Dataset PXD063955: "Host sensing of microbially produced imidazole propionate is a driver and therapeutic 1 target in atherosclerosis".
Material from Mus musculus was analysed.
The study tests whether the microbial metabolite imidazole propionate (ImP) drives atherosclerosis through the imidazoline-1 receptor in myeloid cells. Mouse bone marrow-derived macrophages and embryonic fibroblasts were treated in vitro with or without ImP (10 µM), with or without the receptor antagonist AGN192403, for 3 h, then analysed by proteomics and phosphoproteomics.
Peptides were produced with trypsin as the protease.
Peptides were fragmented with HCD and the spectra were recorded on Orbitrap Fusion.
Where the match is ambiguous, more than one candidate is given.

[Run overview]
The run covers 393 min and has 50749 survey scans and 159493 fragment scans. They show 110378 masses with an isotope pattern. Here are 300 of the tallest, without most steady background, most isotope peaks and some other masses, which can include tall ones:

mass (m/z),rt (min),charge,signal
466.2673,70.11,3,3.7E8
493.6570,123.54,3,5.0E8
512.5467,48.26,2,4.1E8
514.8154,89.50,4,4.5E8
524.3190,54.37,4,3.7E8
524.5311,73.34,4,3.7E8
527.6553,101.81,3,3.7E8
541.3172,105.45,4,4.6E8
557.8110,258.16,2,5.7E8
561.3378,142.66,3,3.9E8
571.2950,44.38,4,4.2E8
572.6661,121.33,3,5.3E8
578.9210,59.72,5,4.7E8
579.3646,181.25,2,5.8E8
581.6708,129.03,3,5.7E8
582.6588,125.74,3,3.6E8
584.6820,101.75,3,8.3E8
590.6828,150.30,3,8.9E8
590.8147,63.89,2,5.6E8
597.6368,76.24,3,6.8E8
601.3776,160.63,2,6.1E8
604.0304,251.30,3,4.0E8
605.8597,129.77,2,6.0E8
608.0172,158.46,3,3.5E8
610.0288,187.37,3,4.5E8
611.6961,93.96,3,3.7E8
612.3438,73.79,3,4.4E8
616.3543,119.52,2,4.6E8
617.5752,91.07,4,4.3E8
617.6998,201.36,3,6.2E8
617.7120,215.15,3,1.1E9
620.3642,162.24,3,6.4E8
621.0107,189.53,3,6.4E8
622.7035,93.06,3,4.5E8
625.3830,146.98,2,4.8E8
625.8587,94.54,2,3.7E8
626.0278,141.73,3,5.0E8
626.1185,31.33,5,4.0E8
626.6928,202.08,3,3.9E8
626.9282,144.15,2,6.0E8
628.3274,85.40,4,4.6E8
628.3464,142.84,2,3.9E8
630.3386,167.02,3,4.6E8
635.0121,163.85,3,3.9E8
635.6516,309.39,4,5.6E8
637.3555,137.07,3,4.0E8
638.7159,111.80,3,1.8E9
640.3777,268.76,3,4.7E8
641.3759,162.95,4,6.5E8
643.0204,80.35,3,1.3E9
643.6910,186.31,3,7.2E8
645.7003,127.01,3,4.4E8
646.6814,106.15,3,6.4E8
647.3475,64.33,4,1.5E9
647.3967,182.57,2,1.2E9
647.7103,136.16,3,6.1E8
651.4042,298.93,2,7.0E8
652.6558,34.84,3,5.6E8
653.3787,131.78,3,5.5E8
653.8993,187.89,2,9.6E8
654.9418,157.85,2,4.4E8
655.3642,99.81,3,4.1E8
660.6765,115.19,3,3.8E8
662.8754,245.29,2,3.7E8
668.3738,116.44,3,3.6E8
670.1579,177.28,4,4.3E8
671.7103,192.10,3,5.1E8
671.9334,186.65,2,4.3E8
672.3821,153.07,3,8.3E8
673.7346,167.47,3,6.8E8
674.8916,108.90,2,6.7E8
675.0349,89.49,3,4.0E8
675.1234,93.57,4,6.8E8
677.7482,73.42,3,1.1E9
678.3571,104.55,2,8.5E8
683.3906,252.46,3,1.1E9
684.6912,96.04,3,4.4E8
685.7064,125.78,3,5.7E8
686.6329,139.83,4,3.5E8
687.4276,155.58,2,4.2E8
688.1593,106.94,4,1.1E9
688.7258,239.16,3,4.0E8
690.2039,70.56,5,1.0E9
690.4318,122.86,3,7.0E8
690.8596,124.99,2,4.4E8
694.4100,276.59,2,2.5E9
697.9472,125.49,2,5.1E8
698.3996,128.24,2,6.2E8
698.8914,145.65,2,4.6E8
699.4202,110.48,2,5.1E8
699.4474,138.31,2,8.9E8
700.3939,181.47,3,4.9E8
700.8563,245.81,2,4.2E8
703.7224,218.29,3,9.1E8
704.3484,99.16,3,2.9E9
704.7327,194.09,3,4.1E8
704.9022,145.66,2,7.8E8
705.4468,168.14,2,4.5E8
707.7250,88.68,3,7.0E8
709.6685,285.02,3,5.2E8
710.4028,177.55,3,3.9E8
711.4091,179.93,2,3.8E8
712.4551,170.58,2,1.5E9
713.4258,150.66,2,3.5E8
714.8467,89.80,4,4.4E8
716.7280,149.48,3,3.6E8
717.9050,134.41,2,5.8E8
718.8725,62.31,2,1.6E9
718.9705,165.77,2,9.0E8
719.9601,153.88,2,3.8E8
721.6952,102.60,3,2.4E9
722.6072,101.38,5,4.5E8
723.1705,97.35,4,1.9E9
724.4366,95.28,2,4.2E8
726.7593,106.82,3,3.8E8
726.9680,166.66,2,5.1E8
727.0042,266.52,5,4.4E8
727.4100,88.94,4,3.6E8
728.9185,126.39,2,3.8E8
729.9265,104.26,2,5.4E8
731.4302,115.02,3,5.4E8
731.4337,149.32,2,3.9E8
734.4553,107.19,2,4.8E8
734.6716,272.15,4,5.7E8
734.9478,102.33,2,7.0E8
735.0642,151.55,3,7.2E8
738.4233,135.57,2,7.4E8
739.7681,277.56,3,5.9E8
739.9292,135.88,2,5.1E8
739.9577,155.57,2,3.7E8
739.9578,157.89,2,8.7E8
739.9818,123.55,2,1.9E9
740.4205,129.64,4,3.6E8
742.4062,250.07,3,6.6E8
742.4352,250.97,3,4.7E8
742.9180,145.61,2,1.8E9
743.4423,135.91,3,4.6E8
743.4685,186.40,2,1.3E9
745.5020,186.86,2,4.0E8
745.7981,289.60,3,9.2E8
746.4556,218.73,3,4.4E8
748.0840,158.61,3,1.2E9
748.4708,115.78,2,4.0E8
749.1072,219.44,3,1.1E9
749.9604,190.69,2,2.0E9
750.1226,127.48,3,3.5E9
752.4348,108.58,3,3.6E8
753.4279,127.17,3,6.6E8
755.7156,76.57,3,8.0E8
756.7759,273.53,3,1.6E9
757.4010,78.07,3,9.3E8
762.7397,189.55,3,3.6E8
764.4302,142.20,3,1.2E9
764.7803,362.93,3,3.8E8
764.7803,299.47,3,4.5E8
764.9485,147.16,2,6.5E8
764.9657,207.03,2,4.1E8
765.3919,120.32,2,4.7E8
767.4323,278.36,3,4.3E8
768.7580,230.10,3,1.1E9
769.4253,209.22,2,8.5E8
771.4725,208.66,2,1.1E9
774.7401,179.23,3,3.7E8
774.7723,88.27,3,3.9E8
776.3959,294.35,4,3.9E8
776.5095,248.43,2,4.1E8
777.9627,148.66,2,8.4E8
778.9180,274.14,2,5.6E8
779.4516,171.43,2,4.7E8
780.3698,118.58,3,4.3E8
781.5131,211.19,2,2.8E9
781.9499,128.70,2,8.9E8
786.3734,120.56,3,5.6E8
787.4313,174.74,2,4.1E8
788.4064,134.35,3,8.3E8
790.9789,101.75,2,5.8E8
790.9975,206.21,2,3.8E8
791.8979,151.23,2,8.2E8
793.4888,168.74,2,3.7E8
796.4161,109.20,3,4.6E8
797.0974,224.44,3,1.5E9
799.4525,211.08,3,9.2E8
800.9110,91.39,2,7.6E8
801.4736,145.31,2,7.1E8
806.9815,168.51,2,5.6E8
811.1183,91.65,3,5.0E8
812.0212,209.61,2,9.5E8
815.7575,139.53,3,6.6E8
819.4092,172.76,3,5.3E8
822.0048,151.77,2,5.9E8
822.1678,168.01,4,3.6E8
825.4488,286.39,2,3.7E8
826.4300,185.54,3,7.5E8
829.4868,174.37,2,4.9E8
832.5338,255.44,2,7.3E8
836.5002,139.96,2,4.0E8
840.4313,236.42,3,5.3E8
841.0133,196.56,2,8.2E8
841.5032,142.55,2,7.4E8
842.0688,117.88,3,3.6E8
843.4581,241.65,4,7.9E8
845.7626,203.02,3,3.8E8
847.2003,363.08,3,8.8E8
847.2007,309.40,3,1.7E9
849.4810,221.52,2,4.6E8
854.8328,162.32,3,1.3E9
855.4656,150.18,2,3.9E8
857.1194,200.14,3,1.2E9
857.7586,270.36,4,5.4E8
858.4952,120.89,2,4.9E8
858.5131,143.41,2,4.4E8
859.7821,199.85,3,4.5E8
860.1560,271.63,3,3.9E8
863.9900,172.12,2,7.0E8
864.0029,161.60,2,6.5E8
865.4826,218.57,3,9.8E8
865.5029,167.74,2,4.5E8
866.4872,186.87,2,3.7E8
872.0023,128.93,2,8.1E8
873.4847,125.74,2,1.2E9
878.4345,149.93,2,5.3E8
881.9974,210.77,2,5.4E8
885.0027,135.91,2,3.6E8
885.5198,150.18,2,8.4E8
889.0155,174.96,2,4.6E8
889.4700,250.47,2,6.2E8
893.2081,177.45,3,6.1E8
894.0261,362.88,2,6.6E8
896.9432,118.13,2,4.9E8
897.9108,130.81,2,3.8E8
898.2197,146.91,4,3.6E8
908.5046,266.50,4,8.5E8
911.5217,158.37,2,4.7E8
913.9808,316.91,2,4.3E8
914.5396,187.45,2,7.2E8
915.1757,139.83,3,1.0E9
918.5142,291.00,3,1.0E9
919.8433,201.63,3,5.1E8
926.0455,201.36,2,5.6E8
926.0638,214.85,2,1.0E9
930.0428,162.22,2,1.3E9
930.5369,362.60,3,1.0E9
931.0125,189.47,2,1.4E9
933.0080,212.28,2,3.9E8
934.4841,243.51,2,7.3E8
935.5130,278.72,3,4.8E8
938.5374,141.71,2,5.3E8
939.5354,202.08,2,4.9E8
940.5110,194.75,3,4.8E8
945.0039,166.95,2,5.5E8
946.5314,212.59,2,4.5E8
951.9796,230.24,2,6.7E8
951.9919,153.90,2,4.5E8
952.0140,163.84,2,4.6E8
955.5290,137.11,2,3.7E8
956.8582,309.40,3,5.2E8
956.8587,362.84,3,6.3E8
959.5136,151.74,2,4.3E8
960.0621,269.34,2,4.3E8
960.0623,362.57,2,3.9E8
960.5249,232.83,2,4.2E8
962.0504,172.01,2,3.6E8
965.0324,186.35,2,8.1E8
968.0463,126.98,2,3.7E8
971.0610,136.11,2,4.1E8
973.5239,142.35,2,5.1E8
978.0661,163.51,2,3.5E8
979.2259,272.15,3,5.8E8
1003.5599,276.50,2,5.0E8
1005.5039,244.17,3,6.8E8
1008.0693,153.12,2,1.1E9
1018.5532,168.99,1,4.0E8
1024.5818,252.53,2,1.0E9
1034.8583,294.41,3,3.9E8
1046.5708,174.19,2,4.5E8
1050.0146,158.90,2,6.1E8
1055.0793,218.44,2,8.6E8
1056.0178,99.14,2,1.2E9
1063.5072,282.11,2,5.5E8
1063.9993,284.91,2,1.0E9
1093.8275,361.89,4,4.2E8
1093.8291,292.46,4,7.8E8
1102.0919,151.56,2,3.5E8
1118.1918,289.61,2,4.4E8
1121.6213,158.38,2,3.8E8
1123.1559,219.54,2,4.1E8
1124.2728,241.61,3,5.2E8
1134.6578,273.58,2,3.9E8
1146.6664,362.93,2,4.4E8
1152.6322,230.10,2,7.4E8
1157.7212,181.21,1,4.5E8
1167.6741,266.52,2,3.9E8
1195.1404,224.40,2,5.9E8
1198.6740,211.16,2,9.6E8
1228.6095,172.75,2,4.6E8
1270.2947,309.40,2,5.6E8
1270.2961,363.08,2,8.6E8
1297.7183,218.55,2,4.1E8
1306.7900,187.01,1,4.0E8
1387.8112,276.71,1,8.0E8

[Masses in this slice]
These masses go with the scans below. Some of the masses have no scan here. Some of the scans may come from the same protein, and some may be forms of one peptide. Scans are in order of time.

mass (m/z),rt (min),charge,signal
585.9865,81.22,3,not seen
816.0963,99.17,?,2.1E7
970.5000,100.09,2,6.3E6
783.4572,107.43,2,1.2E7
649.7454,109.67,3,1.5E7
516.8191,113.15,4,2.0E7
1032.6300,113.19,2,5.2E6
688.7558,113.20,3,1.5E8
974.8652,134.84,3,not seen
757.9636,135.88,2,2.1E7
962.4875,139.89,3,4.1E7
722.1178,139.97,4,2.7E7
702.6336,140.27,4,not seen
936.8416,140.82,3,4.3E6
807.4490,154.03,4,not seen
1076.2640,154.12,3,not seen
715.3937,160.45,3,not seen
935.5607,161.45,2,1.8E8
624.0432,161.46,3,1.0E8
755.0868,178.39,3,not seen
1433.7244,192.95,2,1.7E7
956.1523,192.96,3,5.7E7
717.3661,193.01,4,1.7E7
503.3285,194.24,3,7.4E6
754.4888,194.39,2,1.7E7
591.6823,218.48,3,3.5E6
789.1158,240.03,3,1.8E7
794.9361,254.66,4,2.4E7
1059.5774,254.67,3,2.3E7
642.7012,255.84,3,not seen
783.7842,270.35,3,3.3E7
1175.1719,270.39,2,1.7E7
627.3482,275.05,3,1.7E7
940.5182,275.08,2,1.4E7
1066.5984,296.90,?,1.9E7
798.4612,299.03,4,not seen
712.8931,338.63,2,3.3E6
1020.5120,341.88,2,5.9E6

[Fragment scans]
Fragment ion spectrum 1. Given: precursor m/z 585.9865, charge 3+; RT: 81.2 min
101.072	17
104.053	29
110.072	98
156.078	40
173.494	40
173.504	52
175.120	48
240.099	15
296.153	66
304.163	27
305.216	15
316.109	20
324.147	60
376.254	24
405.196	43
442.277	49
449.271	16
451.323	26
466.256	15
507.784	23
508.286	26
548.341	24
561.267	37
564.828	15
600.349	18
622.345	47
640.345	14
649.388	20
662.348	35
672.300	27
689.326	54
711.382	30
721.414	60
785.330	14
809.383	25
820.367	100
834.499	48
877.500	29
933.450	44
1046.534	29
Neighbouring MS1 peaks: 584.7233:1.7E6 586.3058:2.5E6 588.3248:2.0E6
Best hit: [TMTpro]-AGNN[Deamidated]M[Oxidation]LLVGVHGPR (prob. 0.55); else [TMTpro]-AGN[Deamidated]NM[Oxidation]LLVGVHGPR (prob. 0.40)
The site of the modification is ambiguous.
Identified fragments for the first candidate: H immonium at 110.072 | y7 at 721.414 | y8 at 834.499 | y1 at 175.120 | y6 at 622.345 | b4 at 662.348 | M immonium at 104.053 | b5 at 809.383 | b1 at 376.254 | tag ion at 305.216 | y4 at 466.256

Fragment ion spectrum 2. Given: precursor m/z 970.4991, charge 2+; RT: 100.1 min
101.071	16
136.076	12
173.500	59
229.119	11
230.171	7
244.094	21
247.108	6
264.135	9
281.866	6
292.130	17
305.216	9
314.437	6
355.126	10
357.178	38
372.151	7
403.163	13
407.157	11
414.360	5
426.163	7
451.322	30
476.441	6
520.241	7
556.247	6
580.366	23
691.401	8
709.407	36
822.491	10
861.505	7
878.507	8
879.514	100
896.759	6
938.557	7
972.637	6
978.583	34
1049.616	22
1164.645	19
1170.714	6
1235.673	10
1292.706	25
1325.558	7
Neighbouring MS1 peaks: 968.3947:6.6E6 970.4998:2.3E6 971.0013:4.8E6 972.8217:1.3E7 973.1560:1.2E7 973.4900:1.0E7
Best hit: IDQYQGADAVGLEEK[TMTpro] (prob. 0.99)
Identified fragments: y5 at 879.514 | b3 at 357.178 | y3 at 709.407 | y6 at 978.583 | y1 at 451.322 | y10 at 1292.706 | y2 at 580.366 | y7 at 1049.616 | int DQ at 244.094 | y8 at 1164.645 | int QY at 292.130 | Q immonium at 101.071 | Y immonium at 136.076 | b2 at 229.119 | int DQY at 407.157 | y9 at 1235.673 | y4 at 822.491 | tag ion at 305.216 | int QY-CO at 264.135 | y3-H2O at 691.401 | y5-H2O at 861.505 | int QGAD at 372.151 | b4 at 520.241

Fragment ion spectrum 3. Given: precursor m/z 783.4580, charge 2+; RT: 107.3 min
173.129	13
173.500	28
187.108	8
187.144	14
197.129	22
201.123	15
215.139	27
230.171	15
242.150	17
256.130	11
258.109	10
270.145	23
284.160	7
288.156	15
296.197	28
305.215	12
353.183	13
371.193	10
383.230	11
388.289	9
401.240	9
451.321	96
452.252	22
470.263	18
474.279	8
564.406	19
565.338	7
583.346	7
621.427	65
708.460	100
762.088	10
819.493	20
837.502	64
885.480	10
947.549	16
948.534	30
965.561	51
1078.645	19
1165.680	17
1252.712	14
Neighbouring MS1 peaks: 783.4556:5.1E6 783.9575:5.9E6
Best hit: LTVSSLQESGLK[TMTpro] (prob. 0.99)
Identified fragments: y4 at 708.460 | y1 at 451.321 | y3 at 621.427 | y5 at 837.502 | y6 at 965.561 | y6-NH3 at 948.534 | b3-H2O at 296.197 | b2 at 215.139 | int TVS-H2O at 270.145 | b2-H2O at 197.129 | y5-H2O at 819.493 | y2 at 564.406 | y7 at 1078.645 | b5-H2O at 470.263 | y8 at 1165.680 | int LQ at 242.150 | y6-H2O at 947.549 | int TV at 201.123 | int TVS at 288.156 | a2 at 187.144 | y9 at 1252.712 | int LQE-H2O at 353.183 | int TV-CO at 173.129 | tag ion at 305.215 | b4-H2O at 383.230 | int LQE at 371.193 | int QE at 258.109 | b4 at 401.240 | y6-H2O++ at 474.279 | int VS at 187.108 | y8++ at 583.346

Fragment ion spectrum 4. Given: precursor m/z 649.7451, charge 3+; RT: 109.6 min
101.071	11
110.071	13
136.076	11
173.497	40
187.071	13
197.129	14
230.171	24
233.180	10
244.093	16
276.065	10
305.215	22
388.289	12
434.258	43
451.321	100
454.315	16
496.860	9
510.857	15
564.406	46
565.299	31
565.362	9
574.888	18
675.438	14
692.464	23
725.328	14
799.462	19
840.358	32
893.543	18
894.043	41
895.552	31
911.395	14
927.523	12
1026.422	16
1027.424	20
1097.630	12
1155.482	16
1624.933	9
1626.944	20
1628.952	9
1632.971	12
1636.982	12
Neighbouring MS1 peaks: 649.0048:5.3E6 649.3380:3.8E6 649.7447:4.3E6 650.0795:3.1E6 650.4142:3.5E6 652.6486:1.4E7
Best hit: [TMTpro]-K[TMTpro]LGIQSFNK[TMTpro] (prob. 0.99)
Identified fragments: y1 at 451.321 | tag ion at 305.215 | y4 at 799.462 | b5++ at 574.888 | b3++ at 454.315 | b4++ at 510.857 | y5 at 927.523 | y7 at 1097.630 | Q immonium at 101.071 | y2 at 565.362
Probably mixed in: [TMTpro]-EMC[Carbamidomethyl]DADQVQLK[TMTpro] (3+), giving y2 at 564.406 | b2 at 565.299 | y3 at 692.464 | b3 at 725.328 | b4 at 840.358 | b5 at 911.395 | b6 at 1026.422

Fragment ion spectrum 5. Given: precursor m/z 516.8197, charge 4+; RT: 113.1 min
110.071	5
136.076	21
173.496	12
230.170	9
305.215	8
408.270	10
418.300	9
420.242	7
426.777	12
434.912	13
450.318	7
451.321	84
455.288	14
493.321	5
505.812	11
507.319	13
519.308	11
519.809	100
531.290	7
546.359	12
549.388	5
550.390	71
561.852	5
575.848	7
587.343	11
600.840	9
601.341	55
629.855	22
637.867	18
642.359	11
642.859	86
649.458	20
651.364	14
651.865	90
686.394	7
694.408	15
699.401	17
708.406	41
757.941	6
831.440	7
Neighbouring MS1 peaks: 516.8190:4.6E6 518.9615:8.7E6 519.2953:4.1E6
Best hit: [TMTpro]-DK[TMTpro]GEYTLVVK[TMTpro] (prob. 0.99)
Identified fragments: b4++ at 519.809 | b6++ at 651.865 | b6-H2O++ at 642.859 | y1 at 451.321 | y2 at 550.390 | b5++ at 601.341 | b7++ at 708.406 | Y immonium at 136.076 | y3 at 649.458 | b7-H2O++ at 699.401 | b3++ at 455.288 | b2++ at 426.777 | tag ion at 305.215 | b1 at 420.242 | b8++ at 757.941

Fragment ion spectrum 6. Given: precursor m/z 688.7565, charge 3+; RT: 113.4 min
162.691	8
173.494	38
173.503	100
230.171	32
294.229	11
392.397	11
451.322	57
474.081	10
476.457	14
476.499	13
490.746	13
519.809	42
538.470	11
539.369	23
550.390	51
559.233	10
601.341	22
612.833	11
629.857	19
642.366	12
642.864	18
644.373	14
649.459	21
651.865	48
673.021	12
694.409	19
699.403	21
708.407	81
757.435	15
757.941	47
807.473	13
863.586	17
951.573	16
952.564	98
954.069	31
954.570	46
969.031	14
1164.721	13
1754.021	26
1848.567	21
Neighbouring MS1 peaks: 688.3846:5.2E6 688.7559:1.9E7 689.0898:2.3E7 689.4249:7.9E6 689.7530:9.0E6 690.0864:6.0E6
The same neutral mass as scan 5, in a different charge state and at about the same time. Shared peaks include that scan's b4++, b5++, b6++, b7++, b8++, y1, y2 and y3.
Best hit: [TMTpro]-DK[TMTpro]GEYTLVVK[TMTpro] (prob. 0.99)
Identified fragments: b7++ at 708.407 | y1 at 451.322 | y2 at 550.390 | b6++ at 651.865 | b8++ at 757.941 | b4++ at 519.809 | b5++ at 601.341 | b7-H2O++ at 699.403 | y3 at 649.459 | b6-H2O++ at 642.864 | y5 at 863.586 | b9++ at 807.473

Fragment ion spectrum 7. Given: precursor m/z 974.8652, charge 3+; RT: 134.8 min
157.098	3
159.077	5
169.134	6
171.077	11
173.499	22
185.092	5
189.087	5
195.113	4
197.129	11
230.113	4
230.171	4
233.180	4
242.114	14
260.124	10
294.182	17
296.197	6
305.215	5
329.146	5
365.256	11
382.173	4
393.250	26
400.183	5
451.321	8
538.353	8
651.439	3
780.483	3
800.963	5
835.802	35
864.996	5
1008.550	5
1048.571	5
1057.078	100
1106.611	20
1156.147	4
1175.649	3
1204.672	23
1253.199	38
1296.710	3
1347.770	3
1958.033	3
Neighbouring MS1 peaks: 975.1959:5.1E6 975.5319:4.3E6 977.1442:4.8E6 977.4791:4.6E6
Best hit: TSAASPPVVPSAEQPRPIVEEELSK[TMTpro] (prob. 0.99)
Identified fragments: y16++ at 1057.078 | y20++ at 1253.199 | int PPVV at 393.250 | y19++ at 1204.672 | y17++ at 1106.611 | int PPV at 294.182 | b3-H2O at 242.114 | b2-H2O at 171.077 | int PV at 197.129 | b3 at 260.124 | y2 at 538.353 | y1 at 451.321 | int PV-CO at 169.134 | int PVV at 296.197 | int AEQ at 329.146 | int SA at 159.077 | y15++ at 1008.550 | b5-H2O at 400.183 | int SP at 185.092 | y12++ at 864.996 | b2 at 189.087 | y11++ at 800.963 | y16-NH3++ at 1048.571 | tag ion at 305.215 | y18++ at 1156.147 | int SAA at 230.113 | int PP at 195.113 | y9 at 1347.770 | y21++ at 1296.710 | y3 at 651.439 | y4 at 780.483 | int SP-CO at 157.098

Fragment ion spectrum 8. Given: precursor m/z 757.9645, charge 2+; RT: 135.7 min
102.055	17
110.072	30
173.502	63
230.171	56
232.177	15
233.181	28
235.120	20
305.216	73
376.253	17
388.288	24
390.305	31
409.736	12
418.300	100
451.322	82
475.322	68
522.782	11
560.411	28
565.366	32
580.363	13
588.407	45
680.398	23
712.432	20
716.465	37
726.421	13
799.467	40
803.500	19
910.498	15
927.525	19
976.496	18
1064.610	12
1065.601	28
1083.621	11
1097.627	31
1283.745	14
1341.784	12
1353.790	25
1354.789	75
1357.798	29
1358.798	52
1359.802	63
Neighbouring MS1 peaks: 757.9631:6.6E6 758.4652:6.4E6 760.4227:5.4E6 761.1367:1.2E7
Against scan 4, this peptide measures about 432.30 Da lighter. Recurring here: scan 4's y1, y2, y4, y5 and y7.
Best hit: [TMTpro]-LGIQSFNK[TMTpro] (prob. 0.99)
Identified fragments: b1 at 418.300 | y1 at 451.322 | tag ion at 305.216 | b2 at 475.322 | b3 at 588.407 | y4 at 799.467 | b4 at 716.465 | y2 at 565.366 | a1 at 390.305 | y7 at 1097.627 | a3 at 560.411 | y3 at 712.432 | y5 at 927.525 | b5 at 803.500 | y5-NH3 at 910.498 | b7 at 1064.610

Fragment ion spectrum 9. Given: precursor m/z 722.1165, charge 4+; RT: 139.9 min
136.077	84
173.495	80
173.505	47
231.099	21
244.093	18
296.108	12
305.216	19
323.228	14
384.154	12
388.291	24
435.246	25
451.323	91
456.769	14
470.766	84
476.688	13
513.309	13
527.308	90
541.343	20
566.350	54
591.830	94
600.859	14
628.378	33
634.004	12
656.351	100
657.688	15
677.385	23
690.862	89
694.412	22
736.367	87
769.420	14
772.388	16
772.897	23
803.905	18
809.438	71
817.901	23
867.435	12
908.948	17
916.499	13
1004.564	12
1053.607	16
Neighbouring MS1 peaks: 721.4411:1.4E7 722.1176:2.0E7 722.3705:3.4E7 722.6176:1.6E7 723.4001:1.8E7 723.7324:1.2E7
Best hit: [TMTpro]-VHSPSGALEEC[Carbamidomethyl]YVTEIDQDK[TMTpro] (prob. 0.99)
Identified fragments: b10++ at 656.351 | b9++ at 591.830 | y1 at 451.323 | b8++ at 527.308 | b11++ at 736.367 | b7++ at 470.766 | Y immonium at 136.077 | y4 at 809.438 | y2 at 566.350 | b3 at 628.378 | b6++ at 435.246 | b12++ at 817.901 | y3-NH3 at 677.385 | y3 at 694.412 | int TE at 231.099 | b2 at 541.343 | tag ion at 305.216 | int DQ at 244.093 | b14-H2O++ at 908.948 | b8 at 1053.607 | b13++ at 867.435

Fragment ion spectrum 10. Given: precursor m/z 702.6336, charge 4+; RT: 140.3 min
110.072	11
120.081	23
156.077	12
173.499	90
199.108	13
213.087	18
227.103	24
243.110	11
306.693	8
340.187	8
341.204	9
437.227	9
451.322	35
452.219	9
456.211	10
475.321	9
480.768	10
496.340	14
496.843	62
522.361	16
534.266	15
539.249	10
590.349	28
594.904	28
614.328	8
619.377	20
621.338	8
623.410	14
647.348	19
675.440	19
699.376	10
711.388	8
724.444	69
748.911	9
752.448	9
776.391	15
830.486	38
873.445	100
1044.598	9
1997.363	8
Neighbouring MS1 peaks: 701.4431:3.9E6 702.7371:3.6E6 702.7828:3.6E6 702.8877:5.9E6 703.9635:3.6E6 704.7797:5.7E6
Best hit: [TMTpro]-VGVK[TMTpro]PVGSDPDFQPELSGAGSR (prob. 0.90)
Identified fragments: y9 at 873.445 | b9++ at 724.444 | b4++ at 496.843 | b11++ at 830.486 | b6++ at 594.904 | int PE at 227.103 | F immonium at 120.081 | y7 at 647.348 | int DP at 213.087 | y6 at 534.266 | y8 at 776.391 | b7++ at 623.410 | int PE-CO at 199.108 | int PVGSD at 456.211 | y9++ at 437.227 | int PEL at 340.187

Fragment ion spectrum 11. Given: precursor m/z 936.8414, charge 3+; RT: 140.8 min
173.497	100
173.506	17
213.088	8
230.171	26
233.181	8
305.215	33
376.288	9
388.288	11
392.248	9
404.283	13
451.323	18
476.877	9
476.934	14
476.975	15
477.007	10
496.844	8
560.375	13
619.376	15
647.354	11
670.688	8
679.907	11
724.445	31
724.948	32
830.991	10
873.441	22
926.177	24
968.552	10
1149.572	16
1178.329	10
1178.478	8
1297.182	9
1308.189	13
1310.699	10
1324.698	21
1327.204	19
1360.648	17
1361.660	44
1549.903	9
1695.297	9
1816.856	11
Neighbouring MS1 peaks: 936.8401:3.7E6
Against scan 10, the neutral mass is about 1.00 Da heavier. Recurring here: that scan's b4++, b9++, y7 and y9.
Best hit: [TMTpro]-VGVK[TMTpro]PVGSDPDFQ[Deamidated]PELSGAGSR (prob. 0.85)
Identified fragments: y13 at 1361.660 | tag ion at 305.215 | b9++ isotope at 724.948 | b9++ at 724.445 | y9 at 873.441 | y11 at 1149.572 | b1 at 404.283 | b3 at 560.375 | y7 at 647.354 | y18 at 1816.856 | b13++ at 968.552 | a1 at 376.288 | b4++ at 496.844

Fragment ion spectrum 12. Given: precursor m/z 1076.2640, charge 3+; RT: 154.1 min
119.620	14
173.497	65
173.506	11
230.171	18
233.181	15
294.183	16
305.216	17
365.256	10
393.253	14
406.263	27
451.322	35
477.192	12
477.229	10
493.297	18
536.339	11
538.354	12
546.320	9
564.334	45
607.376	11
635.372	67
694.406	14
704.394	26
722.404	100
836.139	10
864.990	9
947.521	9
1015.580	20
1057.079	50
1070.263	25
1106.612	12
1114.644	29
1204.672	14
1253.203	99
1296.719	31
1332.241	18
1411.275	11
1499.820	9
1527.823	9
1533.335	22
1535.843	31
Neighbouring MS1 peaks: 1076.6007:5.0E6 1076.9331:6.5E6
Relative to scan 7, this peptide measures about 304.20 Da heavier. Shared peaks include scan 7's y1, y2, y12++, y16++, y17++, y19++, y20++ and y21++. Moved by the same mass: that scan's b3 to 564.334.
Best hit: [TMTpro]-TSAASPPVVPSAEQPRPIVEEELSK[TMTpro] (prob. 0.90)
Identified fragments: b5 at 722.404 | y20++ at 1253.203 | b4 at 635.372 | y16++ at 1057.079 | b3 at 564.334 | y1 at 451.322 | y21++ at 1296.719 | b9 at 1114.644 | b1 at 406.263 | b5-H2O at 704.394 | prec-H2O+++ at 1070.263 | b8 at 1015.580 | y22++ at 1332.241 | b2 at 493.297 | tag ion at 305.216 | int PPV at 294.183 | y19++ at 1204.672 | int PPVV at 393.253 | a5 at 694.406 | y17++ at 1106.612 | y2 at 538.354 | a4 at 607.376 | y24++ at 1411.275 | a3 at 536.339 | y12++ at 864.990 | b3-H2O at 546.320

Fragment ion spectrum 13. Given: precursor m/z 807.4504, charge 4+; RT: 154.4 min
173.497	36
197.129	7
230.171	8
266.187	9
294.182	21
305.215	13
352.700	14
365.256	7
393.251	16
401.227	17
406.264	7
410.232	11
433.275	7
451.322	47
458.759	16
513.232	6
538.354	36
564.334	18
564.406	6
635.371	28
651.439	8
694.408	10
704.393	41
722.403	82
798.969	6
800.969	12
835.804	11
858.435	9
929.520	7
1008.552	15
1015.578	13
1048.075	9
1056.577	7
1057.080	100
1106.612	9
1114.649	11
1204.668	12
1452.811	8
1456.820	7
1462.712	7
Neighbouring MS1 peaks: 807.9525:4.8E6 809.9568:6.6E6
Same neutral mass as scan 12, in a different charge state and at about the same time. Shared peaks include scan 12's b5, b8, b9, y1, y2, y16++, y17++ and y19++.
Best hit: [TMTpro]-TSAASPPVVPSAEQPRPIVEEELSK[TMTpro] (prob. 0.99)
Identified fragments: y16++ at 1057.080 | b5 at 722.403 | y1 at 451.322 | b5-H2O at 704.393 | y2 at 538.354 | b4 at 635.371 | int PPV at 294.182 | b3 at 564.334 | int PPVV at 393.251 | y15++ at 1008.552 | tag ion at 305.215 | b8 at 1015.578 | y11++ at 800.969 | y19++ at 1204.668 | b9 at 1114.649 | y20+++ at 835.804 | a5 at 694.408 | y17++ at 1106.612 | y16-H2O++ at 1048.075 | y3 at 651.439 | b1 at 406.264 | y13++ at 929.520 | int PV at 197.129 | int PSAEQ at 513.232

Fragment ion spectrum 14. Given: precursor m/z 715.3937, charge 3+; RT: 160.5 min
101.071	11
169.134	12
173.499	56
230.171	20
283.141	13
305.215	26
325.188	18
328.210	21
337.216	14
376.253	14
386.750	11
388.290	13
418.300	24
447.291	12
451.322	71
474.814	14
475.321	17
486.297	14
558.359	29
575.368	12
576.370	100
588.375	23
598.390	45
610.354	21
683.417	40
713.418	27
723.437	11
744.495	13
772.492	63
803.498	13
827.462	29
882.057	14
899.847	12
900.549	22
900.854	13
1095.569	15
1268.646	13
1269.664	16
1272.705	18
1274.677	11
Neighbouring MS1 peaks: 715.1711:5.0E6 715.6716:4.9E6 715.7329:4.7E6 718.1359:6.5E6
Best hit: [TMTpro]-IGTPVQATNMNDFK[TMTpro] (prob. 0.99)
Identified fragments: b3 at 576.370 | y1 at 451.322 | b5 at 772.492 | y2 at 598.390 | y4 at 827.462 | b3-H2O at 558.359 | y3 at 713.418 | tag ion at 305.215 | b1 at 418.300 | b6 at 900.549 | int PVQ at 325.188 | b2 at 475.321 | a5 at 744.495 | Q immonium at 101.071

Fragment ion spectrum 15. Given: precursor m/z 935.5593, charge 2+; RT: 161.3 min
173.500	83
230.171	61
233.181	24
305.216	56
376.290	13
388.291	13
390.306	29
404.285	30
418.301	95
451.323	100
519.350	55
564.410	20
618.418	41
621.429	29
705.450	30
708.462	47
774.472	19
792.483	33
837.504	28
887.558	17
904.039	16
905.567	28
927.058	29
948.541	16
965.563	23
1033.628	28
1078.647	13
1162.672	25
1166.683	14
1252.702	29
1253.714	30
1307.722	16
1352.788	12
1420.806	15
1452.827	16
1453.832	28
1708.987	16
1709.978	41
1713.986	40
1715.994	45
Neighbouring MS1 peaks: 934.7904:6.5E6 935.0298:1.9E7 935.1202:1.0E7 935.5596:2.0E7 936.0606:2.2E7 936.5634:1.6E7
Relative to scan 3, the neutral mass is about 304.20 Da heavier. The peaks in common include that scan's y1, y2, y3, y4, y5, y6, y7 and y9. Moved by the same mass: scan 3's b2 to 519.350, b4 to 705.450.
Best hit: [TMTpro]-LTVSSLQESGLK[TMTpro] (prob. 0.99)
Identified fragments: y1 at 451.323 | b1 at 418.301 | tag ion at 305.216 | b2 at 519.350 | y4 at 708.462 | b3 at 618.418 | b5 at 792.483 | y9 isotope at 1253.714 | b4 at 705.450 | prec-NH3++ at 927.058 | y3 at 621.429 | y9 at 1252.702 | a1 at 390.306 | y5 at 837.504 | b6 at 905.567 | b7 at 1033.628 | y11 isotope at 1453.832 | b8 at 1162.672 | y6 at 965.563 | y2 at 564.410 | b5-H2O at 774.472 | b6-H2O at 887.558 | y11 at 1452.827 | y6-NH3 at 948.541 | y7 at 1078.647

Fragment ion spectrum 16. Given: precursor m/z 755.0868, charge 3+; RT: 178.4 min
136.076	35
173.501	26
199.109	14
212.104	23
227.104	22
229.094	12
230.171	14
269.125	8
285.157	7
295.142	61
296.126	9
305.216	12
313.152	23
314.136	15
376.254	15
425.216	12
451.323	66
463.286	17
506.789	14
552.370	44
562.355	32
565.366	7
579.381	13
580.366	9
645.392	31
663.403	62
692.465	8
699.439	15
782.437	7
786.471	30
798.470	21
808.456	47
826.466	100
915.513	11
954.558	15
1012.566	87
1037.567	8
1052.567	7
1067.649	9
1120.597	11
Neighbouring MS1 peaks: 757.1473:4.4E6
Best hit: [TMTpro]-ASVTYPNTLPESFTK[TMTpro] (prob. 0.99)
Identified fragments: b5 at 826.466 | y6 at 1012.566 | y1 at 451.323 | b4 at 663.403 | int PNT-H2O at 295.142 | b5-H2O at 808.456 | y2 at 552.370 | Y immonium at 136.076 | b3 at 562.355 | b4-H2O at 645.392 | y4 at 786.471 | int PN at 212.104 | int PNT at 313.152 | int PE at 227.104 | a5 at 798.470 | b2 at 463.286 | b1 at 376.254 | y3 at 699.439 | int PES at 314.136 | y6++ at 506.789 | int PE-CO at 199.109 | tag ion at 305.216 | b8-H2O at 1120.597 | y5 at 915.513 | int PES-H2O at 296.126 | b7 at 1037.567

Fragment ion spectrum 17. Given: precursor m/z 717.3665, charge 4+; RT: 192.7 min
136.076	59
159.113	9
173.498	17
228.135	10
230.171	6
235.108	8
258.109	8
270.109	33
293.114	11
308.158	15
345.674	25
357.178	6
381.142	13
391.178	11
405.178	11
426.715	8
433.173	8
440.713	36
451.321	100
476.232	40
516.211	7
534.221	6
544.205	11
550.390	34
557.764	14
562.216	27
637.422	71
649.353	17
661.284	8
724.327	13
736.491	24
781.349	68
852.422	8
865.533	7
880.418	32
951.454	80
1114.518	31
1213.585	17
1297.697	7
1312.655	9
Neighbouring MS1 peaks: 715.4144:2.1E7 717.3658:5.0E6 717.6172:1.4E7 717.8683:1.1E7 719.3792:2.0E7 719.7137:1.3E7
Best hit: [TMTpro]-DGSC[Carbamidomethyl]GVAYVVQEPGDYEVSVK[TMTpro] (prob. 0.99)
Identified fragments: y1 at 451.321 | b7 at 951.454 | y3 at 637.422 | b5 at 781.349 | Y immonium at 136.076 | y2 at 550.390 | int PGD at 270.109 | b6 at 880.418 | b8 at 1114.518 | int PGDYE at 562.216 | y4 at 736.491 | b9 at 1213.585 | y9++ at 649.353 | b4 at 724.327 | int YE at 293.114 | int VQ at 228.135 | b10 at 1312.655 | a6 at 852.422 | int AY at 235.108 | int PGDY at 433.173 | int QE at 258.109 | int PGDYEV at 661.284 | y9 at 1297.697 | y5 at 865.533 | int VQE at 357.178

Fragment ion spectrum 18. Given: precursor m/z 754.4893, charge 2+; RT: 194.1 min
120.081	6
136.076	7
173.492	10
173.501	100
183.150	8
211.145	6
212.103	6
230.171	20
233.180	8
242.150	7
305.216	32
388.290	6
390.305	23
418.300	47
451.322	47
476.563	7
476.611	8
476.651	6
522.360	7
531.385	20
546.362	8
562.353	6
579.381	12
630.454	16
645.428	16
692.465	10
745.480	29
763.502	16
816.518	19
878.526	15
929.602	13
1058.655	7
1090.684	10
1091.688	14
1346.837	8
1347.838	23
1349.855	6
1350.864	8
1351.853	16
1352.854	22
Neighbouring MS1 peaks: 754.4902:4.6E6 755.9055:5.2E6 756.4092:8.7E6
Best hit: [TMTpro]-ILVDALQK[TMTpro] (prob. 0.99)
Identified fragments: b1 at 418.300 | y1 at 451.322 | tag ion at 305.216 | b4 at 745.480 | a1 at 390.305 | b2 at 531.385 | b5 at 816.518 | b3 at 630.454 | y4 at 763.502 | y5 at 878.526 | b6 at 929.602 | y2 at 579.381 | y7 at 1090.684 | y3 at 692.465 | int LQ at 242.150 | y2-NH3 at 562.353

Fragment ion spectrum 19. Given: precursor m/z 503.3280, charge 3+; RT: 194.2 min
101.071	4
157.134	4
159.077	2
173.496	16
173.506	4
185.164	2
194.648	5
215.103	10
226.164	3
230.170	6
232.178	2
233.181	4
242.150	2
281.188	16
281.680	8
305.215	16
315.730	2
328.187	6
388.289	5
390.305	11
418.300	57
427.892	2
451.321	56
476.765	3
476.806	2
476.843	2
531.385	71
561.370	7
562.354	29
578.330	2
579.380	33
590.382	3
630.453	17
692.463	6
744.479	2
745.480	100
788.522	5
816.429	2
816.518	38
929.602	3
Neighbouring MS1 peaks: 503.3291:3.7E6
The same neutral mass as scan 18, in a different charge state and at about the same time. Recurring here: that scan's b2, b3, b4, b5, b6, y1, y2 and y3.
Best hit: [TMTpro]-ILVDALQK[TMTpro] (prob. 0.99)
Identified fragments: b4 at 745.480 | b2 at 531.385 | b1 at 418.300 | y1 at 451.321 | b5 at 816.518 | y2 at 579.380 | y2-NH3 at 562.354 | b3 at 630.453 | tag ion at 305.215 | a1 at 390.305 | int VD at 215.103 | y2-NH3++ at 281.680 | y2-H2O at 561.370 | y3 at 692.463 | int LVD at 328.187 | a5 at 788.522 | Q immonium at 101.071 | b6 at 929.602 | y1++ at 226.164 | int LQ at 242.150

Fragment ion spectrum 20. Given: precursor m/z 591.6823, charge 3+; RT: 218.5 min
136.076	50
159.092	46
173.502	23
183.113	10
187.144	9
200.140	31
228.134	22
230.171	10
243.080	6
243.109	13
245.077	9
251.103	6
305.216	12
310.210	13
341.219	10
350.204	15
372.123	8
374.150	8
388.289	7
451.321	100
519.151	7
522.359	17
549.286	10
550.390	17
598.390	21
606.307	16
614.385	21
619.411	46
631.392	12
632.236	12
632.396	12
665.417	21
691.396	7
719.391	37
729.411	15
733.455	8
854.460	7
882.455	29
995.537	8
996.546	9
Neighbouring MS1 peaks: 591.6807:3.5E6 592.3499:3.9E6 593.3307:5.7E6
Best hit: [TMTpro]-EN[Deamidated]GIYLIDVK[TMTpro] (prob. 0.98)
Identified fragments: y1 at 451.321 | Y immonium at 136.076 | b4 at 719.391 | b5 at 882.455 | y3 at 665.417 | y2 at 550.390 | b3 at 606.307 | tag ion at 305.216 | b2 at 549.286 | b6 isotope at 996.546 | b6 at 995.537 | a5 at 854.460 | a4 at 691.396

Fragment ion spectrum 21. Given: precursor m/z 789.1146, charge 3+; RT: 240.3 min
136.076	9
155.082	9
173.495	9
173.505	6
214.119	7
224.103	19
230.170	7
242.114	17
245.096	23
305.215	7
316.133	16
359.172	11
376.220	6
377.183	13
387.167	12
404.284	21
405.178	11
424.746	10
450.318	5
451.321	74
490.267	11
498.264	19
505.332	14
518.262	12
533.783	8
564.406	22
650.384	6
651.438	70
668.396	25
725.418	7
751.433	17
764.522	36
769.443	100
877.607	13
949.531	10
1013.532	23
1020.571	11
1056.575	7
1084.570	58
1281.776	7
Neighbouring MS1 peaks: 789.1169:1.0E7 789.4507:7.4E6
Best hit: [TMTpro]-VTYTPM[Oxidation]APGSYLISIK[TMTpro] (prob. 0.99)
Identified fragments: b4 at 769.443 | y1 at 451.321 | y3 at 651.438 | b7 at 1084.570 | y4 at 764.522 | b3 at 668.396 | int PM[Oxidation] at 245.096 | b6 at 1013.532 | y2 at 564.406 | b1 at 404.284 | int PGS-H2O at 224.103 | b4-H2O at 751.433 | int PGS at 242.114 | int PM[Oxidation]A at 316.133 | b2 at 505.332 | y5 at 877.607 | int PGSYL at 518.262 | int PGSY at 405.178 | b7-CH4SO at 1020.571 | b6-CH4SO at 949.531 | int PG at 155.082 | Y immonium at 136.076 | a7 at 1056.575 | y9 at 1281.776 | tag ion at 305.215 | b3-H2O at 650.384

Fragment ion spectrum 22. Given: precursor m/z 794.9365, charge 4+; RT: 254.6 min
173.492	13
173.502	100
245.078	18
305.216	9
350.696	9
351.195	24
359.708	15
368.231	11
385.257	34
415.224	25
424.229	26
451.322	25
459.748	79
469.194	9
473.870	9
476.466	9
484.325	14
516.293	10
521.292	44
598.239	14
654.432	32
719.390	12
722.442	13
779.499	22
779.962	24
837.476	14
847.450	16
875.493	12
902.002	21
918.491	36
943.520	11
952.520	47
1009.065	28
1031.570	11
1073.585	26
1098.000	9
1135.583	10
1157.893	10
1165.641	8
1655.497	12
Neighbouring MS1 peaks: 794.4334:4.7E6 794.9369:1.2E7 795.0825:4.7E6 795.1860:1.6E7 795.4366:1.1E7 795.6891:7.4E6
Best hit: [TMTpro]-SEPTQALELTEDDIK[TMTpro]EDGIVPLR (prob. 0.99)
Identified fragments: y14++ at 952.520 | b2 at 521.292 | b6 at 918.491 | y3 at 385.257 | y6 at 654.432 | y15++ at 1009.065 | y16++ at 1073.585 | y11++ at 779.962 | y13++ at 902.002 | int ED at 245.078 | b5 at 847.450 | y12++ at 837.476 | y4 at 484.325 | y10++ at 722.442 | b4 at 719.390 | b7 at 1031.570 | y3-NH3 at 368.231 | y14-H2O++ at 943.520 | tag ion at 305.216 | y18++ at 1165.641

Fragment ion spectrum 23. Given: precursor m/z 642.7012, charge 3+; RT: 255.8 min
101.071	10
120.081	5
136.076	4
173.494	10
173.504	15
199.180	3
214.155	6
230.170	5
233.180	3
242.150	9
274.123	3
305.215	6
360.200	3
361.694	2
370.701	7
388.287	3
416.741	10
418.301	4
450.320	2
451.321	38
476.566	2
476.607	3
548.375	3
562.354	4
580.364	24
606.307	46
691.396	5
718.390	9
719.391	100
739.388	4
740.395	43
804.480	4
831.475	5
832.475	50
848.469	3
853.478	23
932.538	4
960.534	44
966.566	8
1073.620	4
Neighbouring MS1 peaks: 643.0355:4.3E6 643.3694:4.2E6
Best hit: [TMTpro]-GEDLIQILC[Carbamidomethyl]EK[TMTpro] (prob. 0.99)
Identified fragments: b4 at 719.391 | b5 at 832.475 | b3 at 606.307 | b6 at 960.534 | y3 at 740.395 | y1 at 451.321 | y2 at 580.364 | y4 at 853.478 | Q immonium at 101.071 | int IQ at 242.150 | y5 at 966.566 | y3++ at 370.701 | tag ion at 305.215 | int IQ-CO at 214.155 | a4 at 691.396 | y2-H2O at 562.354 | a6 at 932.538 | a5 at 804.480 | b7 at 1073.620 | int LC[Carbamidomethyl] at 274.123 | y3-H2O++ at 361.694

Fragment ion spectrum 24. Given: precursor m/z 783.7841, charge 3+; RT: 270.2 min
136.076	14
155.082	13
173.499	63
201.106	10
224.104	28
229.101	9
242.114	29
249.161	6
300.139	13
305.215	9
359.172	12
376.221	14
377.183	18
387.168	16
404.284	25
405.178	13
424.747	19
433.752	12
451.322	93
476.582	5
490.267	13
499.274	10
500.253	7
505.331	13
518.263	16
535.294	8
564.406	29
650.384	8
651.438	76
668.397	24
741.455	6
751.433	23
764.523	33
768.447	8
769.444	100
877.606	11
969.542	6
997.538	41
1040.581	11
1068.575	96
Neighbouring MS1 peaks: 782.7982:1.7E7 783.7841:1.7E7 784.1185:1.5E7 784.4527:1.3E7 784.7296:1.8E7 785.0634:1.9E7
Compared with scan 21, this peptide measures about 15.99 Da lighter. The peaks in common include that scan's b2, b3, b4, y1, y2, y3, y4 and y5. Shifted by that mass: scan 21's b6 to 997.538, b7 to 1068.575.
Best hit: [TMTpro]-VTYTPMAPGSYLISIK[TMTpro] (prob. 0.99)
Identified fragments: b4 at 769.444 | b7 at 1068.575 | y1 at 451.322 | y3 at 651.438 | b6 at 997.538 | y4 at 764.523 | y2 at 564.406 | int PGS at 242.114 | int PGS-H2O at 224.104 | b1 at 404.284 | b3 at 668.397 | b4-H2O at 751.433 | int PGSYL at 518.263 | Y immonium at 136.076 | int PMA at 300.139 | int PG at 155.082 | b2 at 505.331 | int PGSY at 405.178 | a7 at 1040.581 | y5 at 877.606 | int PM-CO at 201.106 | int PM at 229.101 | tag ion at 305.215 | b3-H2O at 650.384 | a6 at 969.542

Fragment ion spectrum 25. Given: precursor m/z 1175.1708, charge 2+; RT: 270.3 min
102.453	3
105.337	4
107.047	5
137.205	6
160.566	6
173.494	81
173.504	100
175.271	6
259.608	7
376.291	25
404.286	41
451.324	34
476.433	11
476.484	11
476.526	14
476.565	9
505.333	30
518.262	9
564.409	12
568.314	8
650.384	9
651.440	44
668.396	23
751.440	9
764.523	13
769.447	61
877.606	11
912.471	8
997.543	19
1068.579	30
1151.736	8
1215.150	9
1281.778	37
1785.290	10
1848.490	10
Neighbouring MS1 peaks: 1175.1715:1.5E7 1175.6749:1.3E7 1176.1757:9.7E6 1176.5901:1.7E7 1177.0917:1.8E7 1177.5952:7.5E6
The same neutral mass as scan 24, at another charge and at about the same time. Recurring here: scan 24's b4, b6, b7, y1, y2, y3, y4 and y5.
Best hit: [TMTpro]-VTYTPMAPGSYLISIK[TMTpro] (prob. 0.99)
Identified fragments: b4 at 769.447 | y3 at 651.440 | b1 at 404.286 | y9 at 1281.778 | y1 at 451.324 | b2 at 505.333 | b7 at 1068.579 | a1 at 376.291 | b3 at 668.396 | b6 at 997.543 | y4 at 764.523 | y2 at 564.409 | y5 at 877.606 | b3-H2O at 650.384 | int PGSYL at 518.262 | b4-H2O at 751.440

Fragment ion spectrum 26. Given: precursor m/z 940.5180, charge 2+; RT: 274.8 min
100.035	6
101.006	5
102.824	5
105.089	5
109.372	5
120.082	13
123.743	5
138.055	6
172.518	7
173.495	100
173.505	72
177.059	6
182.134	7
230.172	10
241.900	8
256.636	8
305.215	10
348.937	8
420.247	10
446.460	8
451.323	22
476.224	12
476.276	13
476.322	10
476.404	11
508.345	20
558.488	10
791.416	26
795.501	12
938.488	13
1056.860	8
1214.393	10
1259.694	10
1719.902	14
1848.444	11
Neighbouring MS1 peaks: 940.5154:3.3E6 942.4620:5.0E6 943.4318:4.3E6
Best hit: [TMTpro]-DLEEFFSTVGK[TMTpro] (prob. 0.99)
Identified fragments: b4 at 791.416 | y1 at 451.323 | y2 at 508.345 | F immonium at 120.082 | b5 at 938.488 | y5 at 795.501 | b1 at 420.247 | tag ion at 305.215

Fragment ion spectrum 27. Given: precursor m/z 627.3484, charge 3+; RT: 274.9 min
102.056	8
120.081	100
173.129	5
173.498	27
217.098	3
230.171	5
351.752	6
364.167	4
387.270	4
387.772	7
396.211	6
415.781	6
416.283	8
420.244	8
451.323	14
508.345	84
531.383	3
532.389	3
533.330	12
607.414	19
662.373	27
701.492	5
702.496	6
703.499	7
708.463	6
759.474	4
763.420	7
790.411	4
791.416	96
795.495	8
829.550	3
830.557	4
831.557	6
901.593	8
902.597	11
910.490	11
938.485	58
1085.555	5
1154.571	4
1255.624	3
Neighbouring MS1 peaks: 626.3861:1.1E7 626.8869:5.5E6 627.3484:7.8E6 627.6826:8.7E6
The same neutral mass as scan 26, in a different charge state and at about the same time. The peaks in common include that scan's b1, b4, b5, y1, y2 and y5.
Best hit: [TMTpro]-DLEEFFSTVGK[TMTpro] (prob. 0.99)
Identified fragments: F immonium at 120.081 | b4 at 791.416 | y2 at 508.345 | b5 at 938.485 | b3 at 662.373 | y3 at 607.414 | y1 at 451.323 | b2 at 533.330 | a5 at 910.490 | b1 at 420.244 | y5 at 795.495 | E immonium at 102.056 | a4 at 763.420 | y4 at 708.463 | b6 at 1085.555 | b7-H2O at 1154.571 | b8-H2O at 1255.624

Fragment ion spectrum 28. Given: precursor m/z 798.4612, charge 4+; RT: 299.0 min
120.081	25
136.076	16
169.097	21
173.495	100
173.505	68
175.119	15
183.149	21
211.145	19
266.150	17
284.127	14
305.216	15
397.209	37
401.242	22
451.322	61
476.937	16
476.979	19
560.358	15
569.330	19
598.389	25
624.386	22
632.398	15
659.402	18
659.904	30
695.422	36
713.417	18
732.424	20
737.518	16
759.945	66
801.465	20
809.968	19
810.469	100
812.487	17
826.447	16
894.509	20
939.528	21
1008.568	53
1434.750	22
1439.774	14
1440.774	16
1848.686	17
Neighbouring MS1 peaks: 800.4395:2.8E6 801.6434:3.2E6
Best hit: [TMTpro]-K[TMTpro]PSPTQAAETPALDLPLPSVPAPATL (prob. 0.90)
Identified fragments: b10++ at 810.469 | b9++ at 759.945 | b14++ at 1008.568 | int PALD at 397.209 | b8++ at 695.422 | b7++ at 659.904 | y4 at 401.242 | b6++ at 624.386 | b12++ at 894.509 | b10-H2O++ at 801.465 | y6 at 569.330 | int PAP at 266.150 | b1 at 737.518 | b5++ at 560.358 | tag ion at 305.216

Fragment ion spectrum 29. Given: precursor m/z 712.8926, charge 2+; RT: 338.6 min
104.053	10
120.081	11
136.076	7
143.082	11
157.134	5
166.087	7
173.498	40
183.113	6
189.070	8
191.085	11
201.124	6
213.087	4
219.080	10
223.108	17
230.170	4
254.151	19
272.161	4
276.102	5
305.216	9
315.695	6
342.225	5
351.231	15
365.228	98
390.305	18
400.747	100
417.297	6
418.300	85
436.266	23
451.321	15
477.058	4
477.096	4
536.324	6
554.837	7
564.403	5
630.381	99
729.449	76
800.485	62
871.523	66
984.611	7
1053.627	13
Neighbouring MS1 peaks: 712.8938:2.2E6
Best hit: [TMTpro]-IPDVAALSMGF (prob. 0.99)
Identified fragments: b3 at 630.381 | b1 at 418.300 | b4 at 729.449 | b6 at 871.523 | b5 at 800.485 | int ALS-H2O at 254.151 | a1 at 390.305 | y2 at 223.108 | b8-H2O at 1053.627 | int SM-CO at 191.085 | F immonium at 120.081 | int AA at 143.082 | int SM at 219.080 | M immonium at 104.053 | tag ion at 305.216 | int MG at 189.070 | b7 at 984.611 | y1 at 166.087 | int LS at 201.124 | int LS-H2O at 183.113 | int SMG at 276.102 | int ALS at 272.161 | int PD at 213.087

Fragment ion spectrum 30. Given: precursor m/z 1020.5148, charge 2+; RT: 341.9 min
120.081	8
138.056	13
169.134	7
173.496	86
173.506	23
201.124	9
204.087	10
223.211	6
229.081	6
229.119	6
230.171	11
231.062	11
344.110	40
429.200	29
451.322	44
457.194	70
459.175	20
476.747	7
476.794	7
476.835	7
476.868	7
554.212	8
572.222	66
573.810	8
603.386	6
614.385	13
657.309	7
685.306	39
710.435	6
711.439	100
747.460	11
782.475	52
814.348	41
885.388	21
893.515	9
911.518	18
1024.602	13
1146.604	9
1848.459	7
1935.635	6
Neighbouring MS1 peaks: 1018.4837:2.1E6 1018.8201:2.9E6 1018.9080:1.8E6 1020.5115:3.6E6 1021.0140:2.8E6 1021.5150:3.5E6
Best hit: [Acetyl]-ADDIDIEAMLEAPYK[TMTpro] (prob. 0.99)
Identified fragments: y3 at 711.439 | b4 at 457.194 | b5 at 572.222 | y4 at 782.475 | y1 at 451.322 | b7 at 814.348 | b3 at 344.110 | b6 at 685.306 | a4 at 429.200 | b8 at 885.388 | int DDID at 459.175 | y5 at 911.518 | y6 at 1024.602 | y2 at 614.385 | int DD at 231.062 | int DI-CO at 201.124 | y5-H2O at 893.515 | b5-H2O at 554.212 | a6 at 657.309 | int DI at 229.119 | b2 at 229.081

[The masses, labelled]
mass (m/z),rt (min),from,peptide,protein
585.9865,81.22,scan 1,[TMTpro]-AGNN[Deamidated]M[Oxidation]LLVGVHGPR (site uncertain),Flna
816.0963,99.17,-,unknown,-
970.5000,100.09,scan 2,IDQYQGADAVGLEEK[TMTpro],Txnl1
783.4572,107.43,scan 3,LTVSSLQESGLK[TMTpro],Flna
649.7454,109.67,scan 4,[TMTpro]-K[TMTpro]LGIQSFNK[TMTpro],Cd34
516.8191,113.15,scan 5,[TMTpro]-DK[TMTpro]GEYTLVVK[TMTpro],Flna
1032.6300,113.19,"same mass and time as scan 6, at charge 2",[TMTpro]-DK[TMTpro]GEYTLVVK[TMTpro],Flna
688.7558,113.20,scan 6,[TMTpro]-DK[TMTpro]GEYTLVVK[TMTpro],Flna
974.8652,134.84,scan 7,TSAASPPVVPSAEQPRPIVEEELSK[TMTpro],Ppp1r2
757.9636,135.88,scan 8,[TMTpro]-LGIQSFNK[TMTpro],Cd34
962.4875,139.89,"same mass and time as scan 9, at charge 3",[TMTpro]-VHSPSGALEEC[Carbamidomethyl]YVTEIDQDK[TMTpro],Flna
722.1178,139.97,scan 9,[TMTpro]-VHSPSGALEEC[Carbamidomethyl]YVTEIDQDK[TMTpro],Flna
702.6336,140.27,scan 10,[TMTpro]-VGVK[TMTpro]PVGSDPDFQPELSGAGSR,Txnl1
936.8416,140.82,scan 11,[TMTpro]-VGVK[TMTpro]PVGSDPDFQ[Deamidated]PELSGAGSR,Txnl1
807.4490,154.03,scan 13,[TMTpro]-TSAASPPVVPSAEQPRPIVEEELSK[TMTpro],Ppp1r2
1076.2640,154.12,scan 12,[TMTpro]-TSAASPPVVPSAEQPRPIVEEELSK[TMTpro],Ppp1r2
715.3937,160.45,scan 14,[TMTpro]-IGTPVQATNMNDFK[TMTpro],Txnl1
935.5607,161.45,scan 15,[TMTpro]-LTVSSLQESGLK[TMTpro],Flna
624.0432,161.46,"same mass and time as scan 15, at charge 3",[TMTpro]-LTVSSLQESGLK[TMTpro],Flna
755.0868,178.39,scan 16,[TMTpro]-ASVTYPNTLPESFTK[TMTpro],Nelfb
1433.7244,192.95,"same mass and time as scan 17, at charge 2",[TMTpro]-DGSC[Carbamidomethyl]GVAYVVQEPGDYEVSVK[TMTpro],Flna
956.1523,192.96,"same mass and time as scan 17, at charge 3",[TMTpro]-DGSC[Carbamidomethyl]GVAYVVQEPGDYEVSVK[TMTpro],Flna
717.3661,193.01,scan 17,[TMTpro]-DGSC[Carbamidomethyl]GVAYVVQEPGDYEVSVK[TMTpro],Flna
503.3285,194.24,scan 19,[TMTpro]-ILVDALQK[TMTpro],Atp6ap2
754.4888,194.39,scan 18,[TMTpro]-ILVDALQK[TMTpro],Atp6ap2
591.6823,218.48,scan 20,[TMTpro]-EN[Deamidated]GIYLIDVK[TMTpro],Flna
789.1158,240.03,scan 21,[TMTpro]-VTYTPM[Oxidation]APGSYLISIK[TMTpro],Flna
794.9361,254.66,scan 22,[TMTpro]-SEPTQALELTEDDIK[TMTpro]EDGIVPLR,Txnl1
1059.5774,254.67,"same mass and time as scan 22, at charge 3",[TMTpro]-SEPTQALELTEDDIK[TMTpro]EDGIVPLR,Txnl1
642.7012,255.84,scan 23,[TMTpro]-GEDLIQILC[Carbamidomethyl]EK[TMTpro],Cd34
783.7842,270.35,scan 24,[TMTpro]-VTYTPMAPGSYLISIK[TMTpro],Flna
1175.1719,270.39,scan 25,[TMTpro]-VTYTPMAPGSYLISIK[TMTpro],Flna
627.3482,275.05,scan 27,[TMTpro]-DLEEFFSTVGK[TMTpro],Rbm39
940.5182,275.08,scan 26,[TMTpro]-DLEEFFSTVGK[TMTpro],Rbm39
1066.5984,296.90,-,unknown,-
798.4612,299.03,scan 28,[TMTpro]-K[TMTpro]PSPTQAAETPALDLPLPSVPAPATL,Nelfb
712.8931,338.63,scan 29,[TMTpro]-IPDVAALSMGF,Atp6ap2
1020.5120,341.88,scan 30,[Acetyl]-ADDIDIEAMLEAPYK[TMTpro],Rbm39

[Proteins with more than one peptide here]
- Scans 1, 3, 5, 6, 9, 15, 17, 20, 21, 24 and 25: 7 peptides of Filamin-A (Flna, Q8BTM8). These scans cover residues 2290-2310, 2335-2346, 2368-2387, 2396-2405, 2485-2500, 2585-2598 and 2622-2631 of its 2647 residues.
- Scans 2, 10, 11, 14 and 22: 4 peptides of Thioredoxin-like protein 1 (Txnl1, Q8CDN6). These scans cover residues 2-23, 88-102, 212-234 and 266-279 of its 289 residues.
- Scans 4, 8 and 23: 3 peptides of Hematopoietic progenitor cell antigen CD34 (Cd34, Q64314). These scans cover residues 204-214 and 266-274 of its 382 residues.
- Scans 16 and 28: 2 peptides of Negative elongation factor B (Nelfb, Q8C4Y3). These scans cover residues 399-413 and 555-580 of its 580 residues.
- Scans 18, 19 and 29: 2 peptides of Renin receptor (Atp6ap2, Q9CYN9). These scans cover residues 43-53 and 240-247 of its 350 residues.
- Scans 26, 27 and 30: 2 peptides of RNA-binding protein 39 (Rbm39, Q8VH51). These scans cover residues 2-16 and 168-178 of its 530 residues.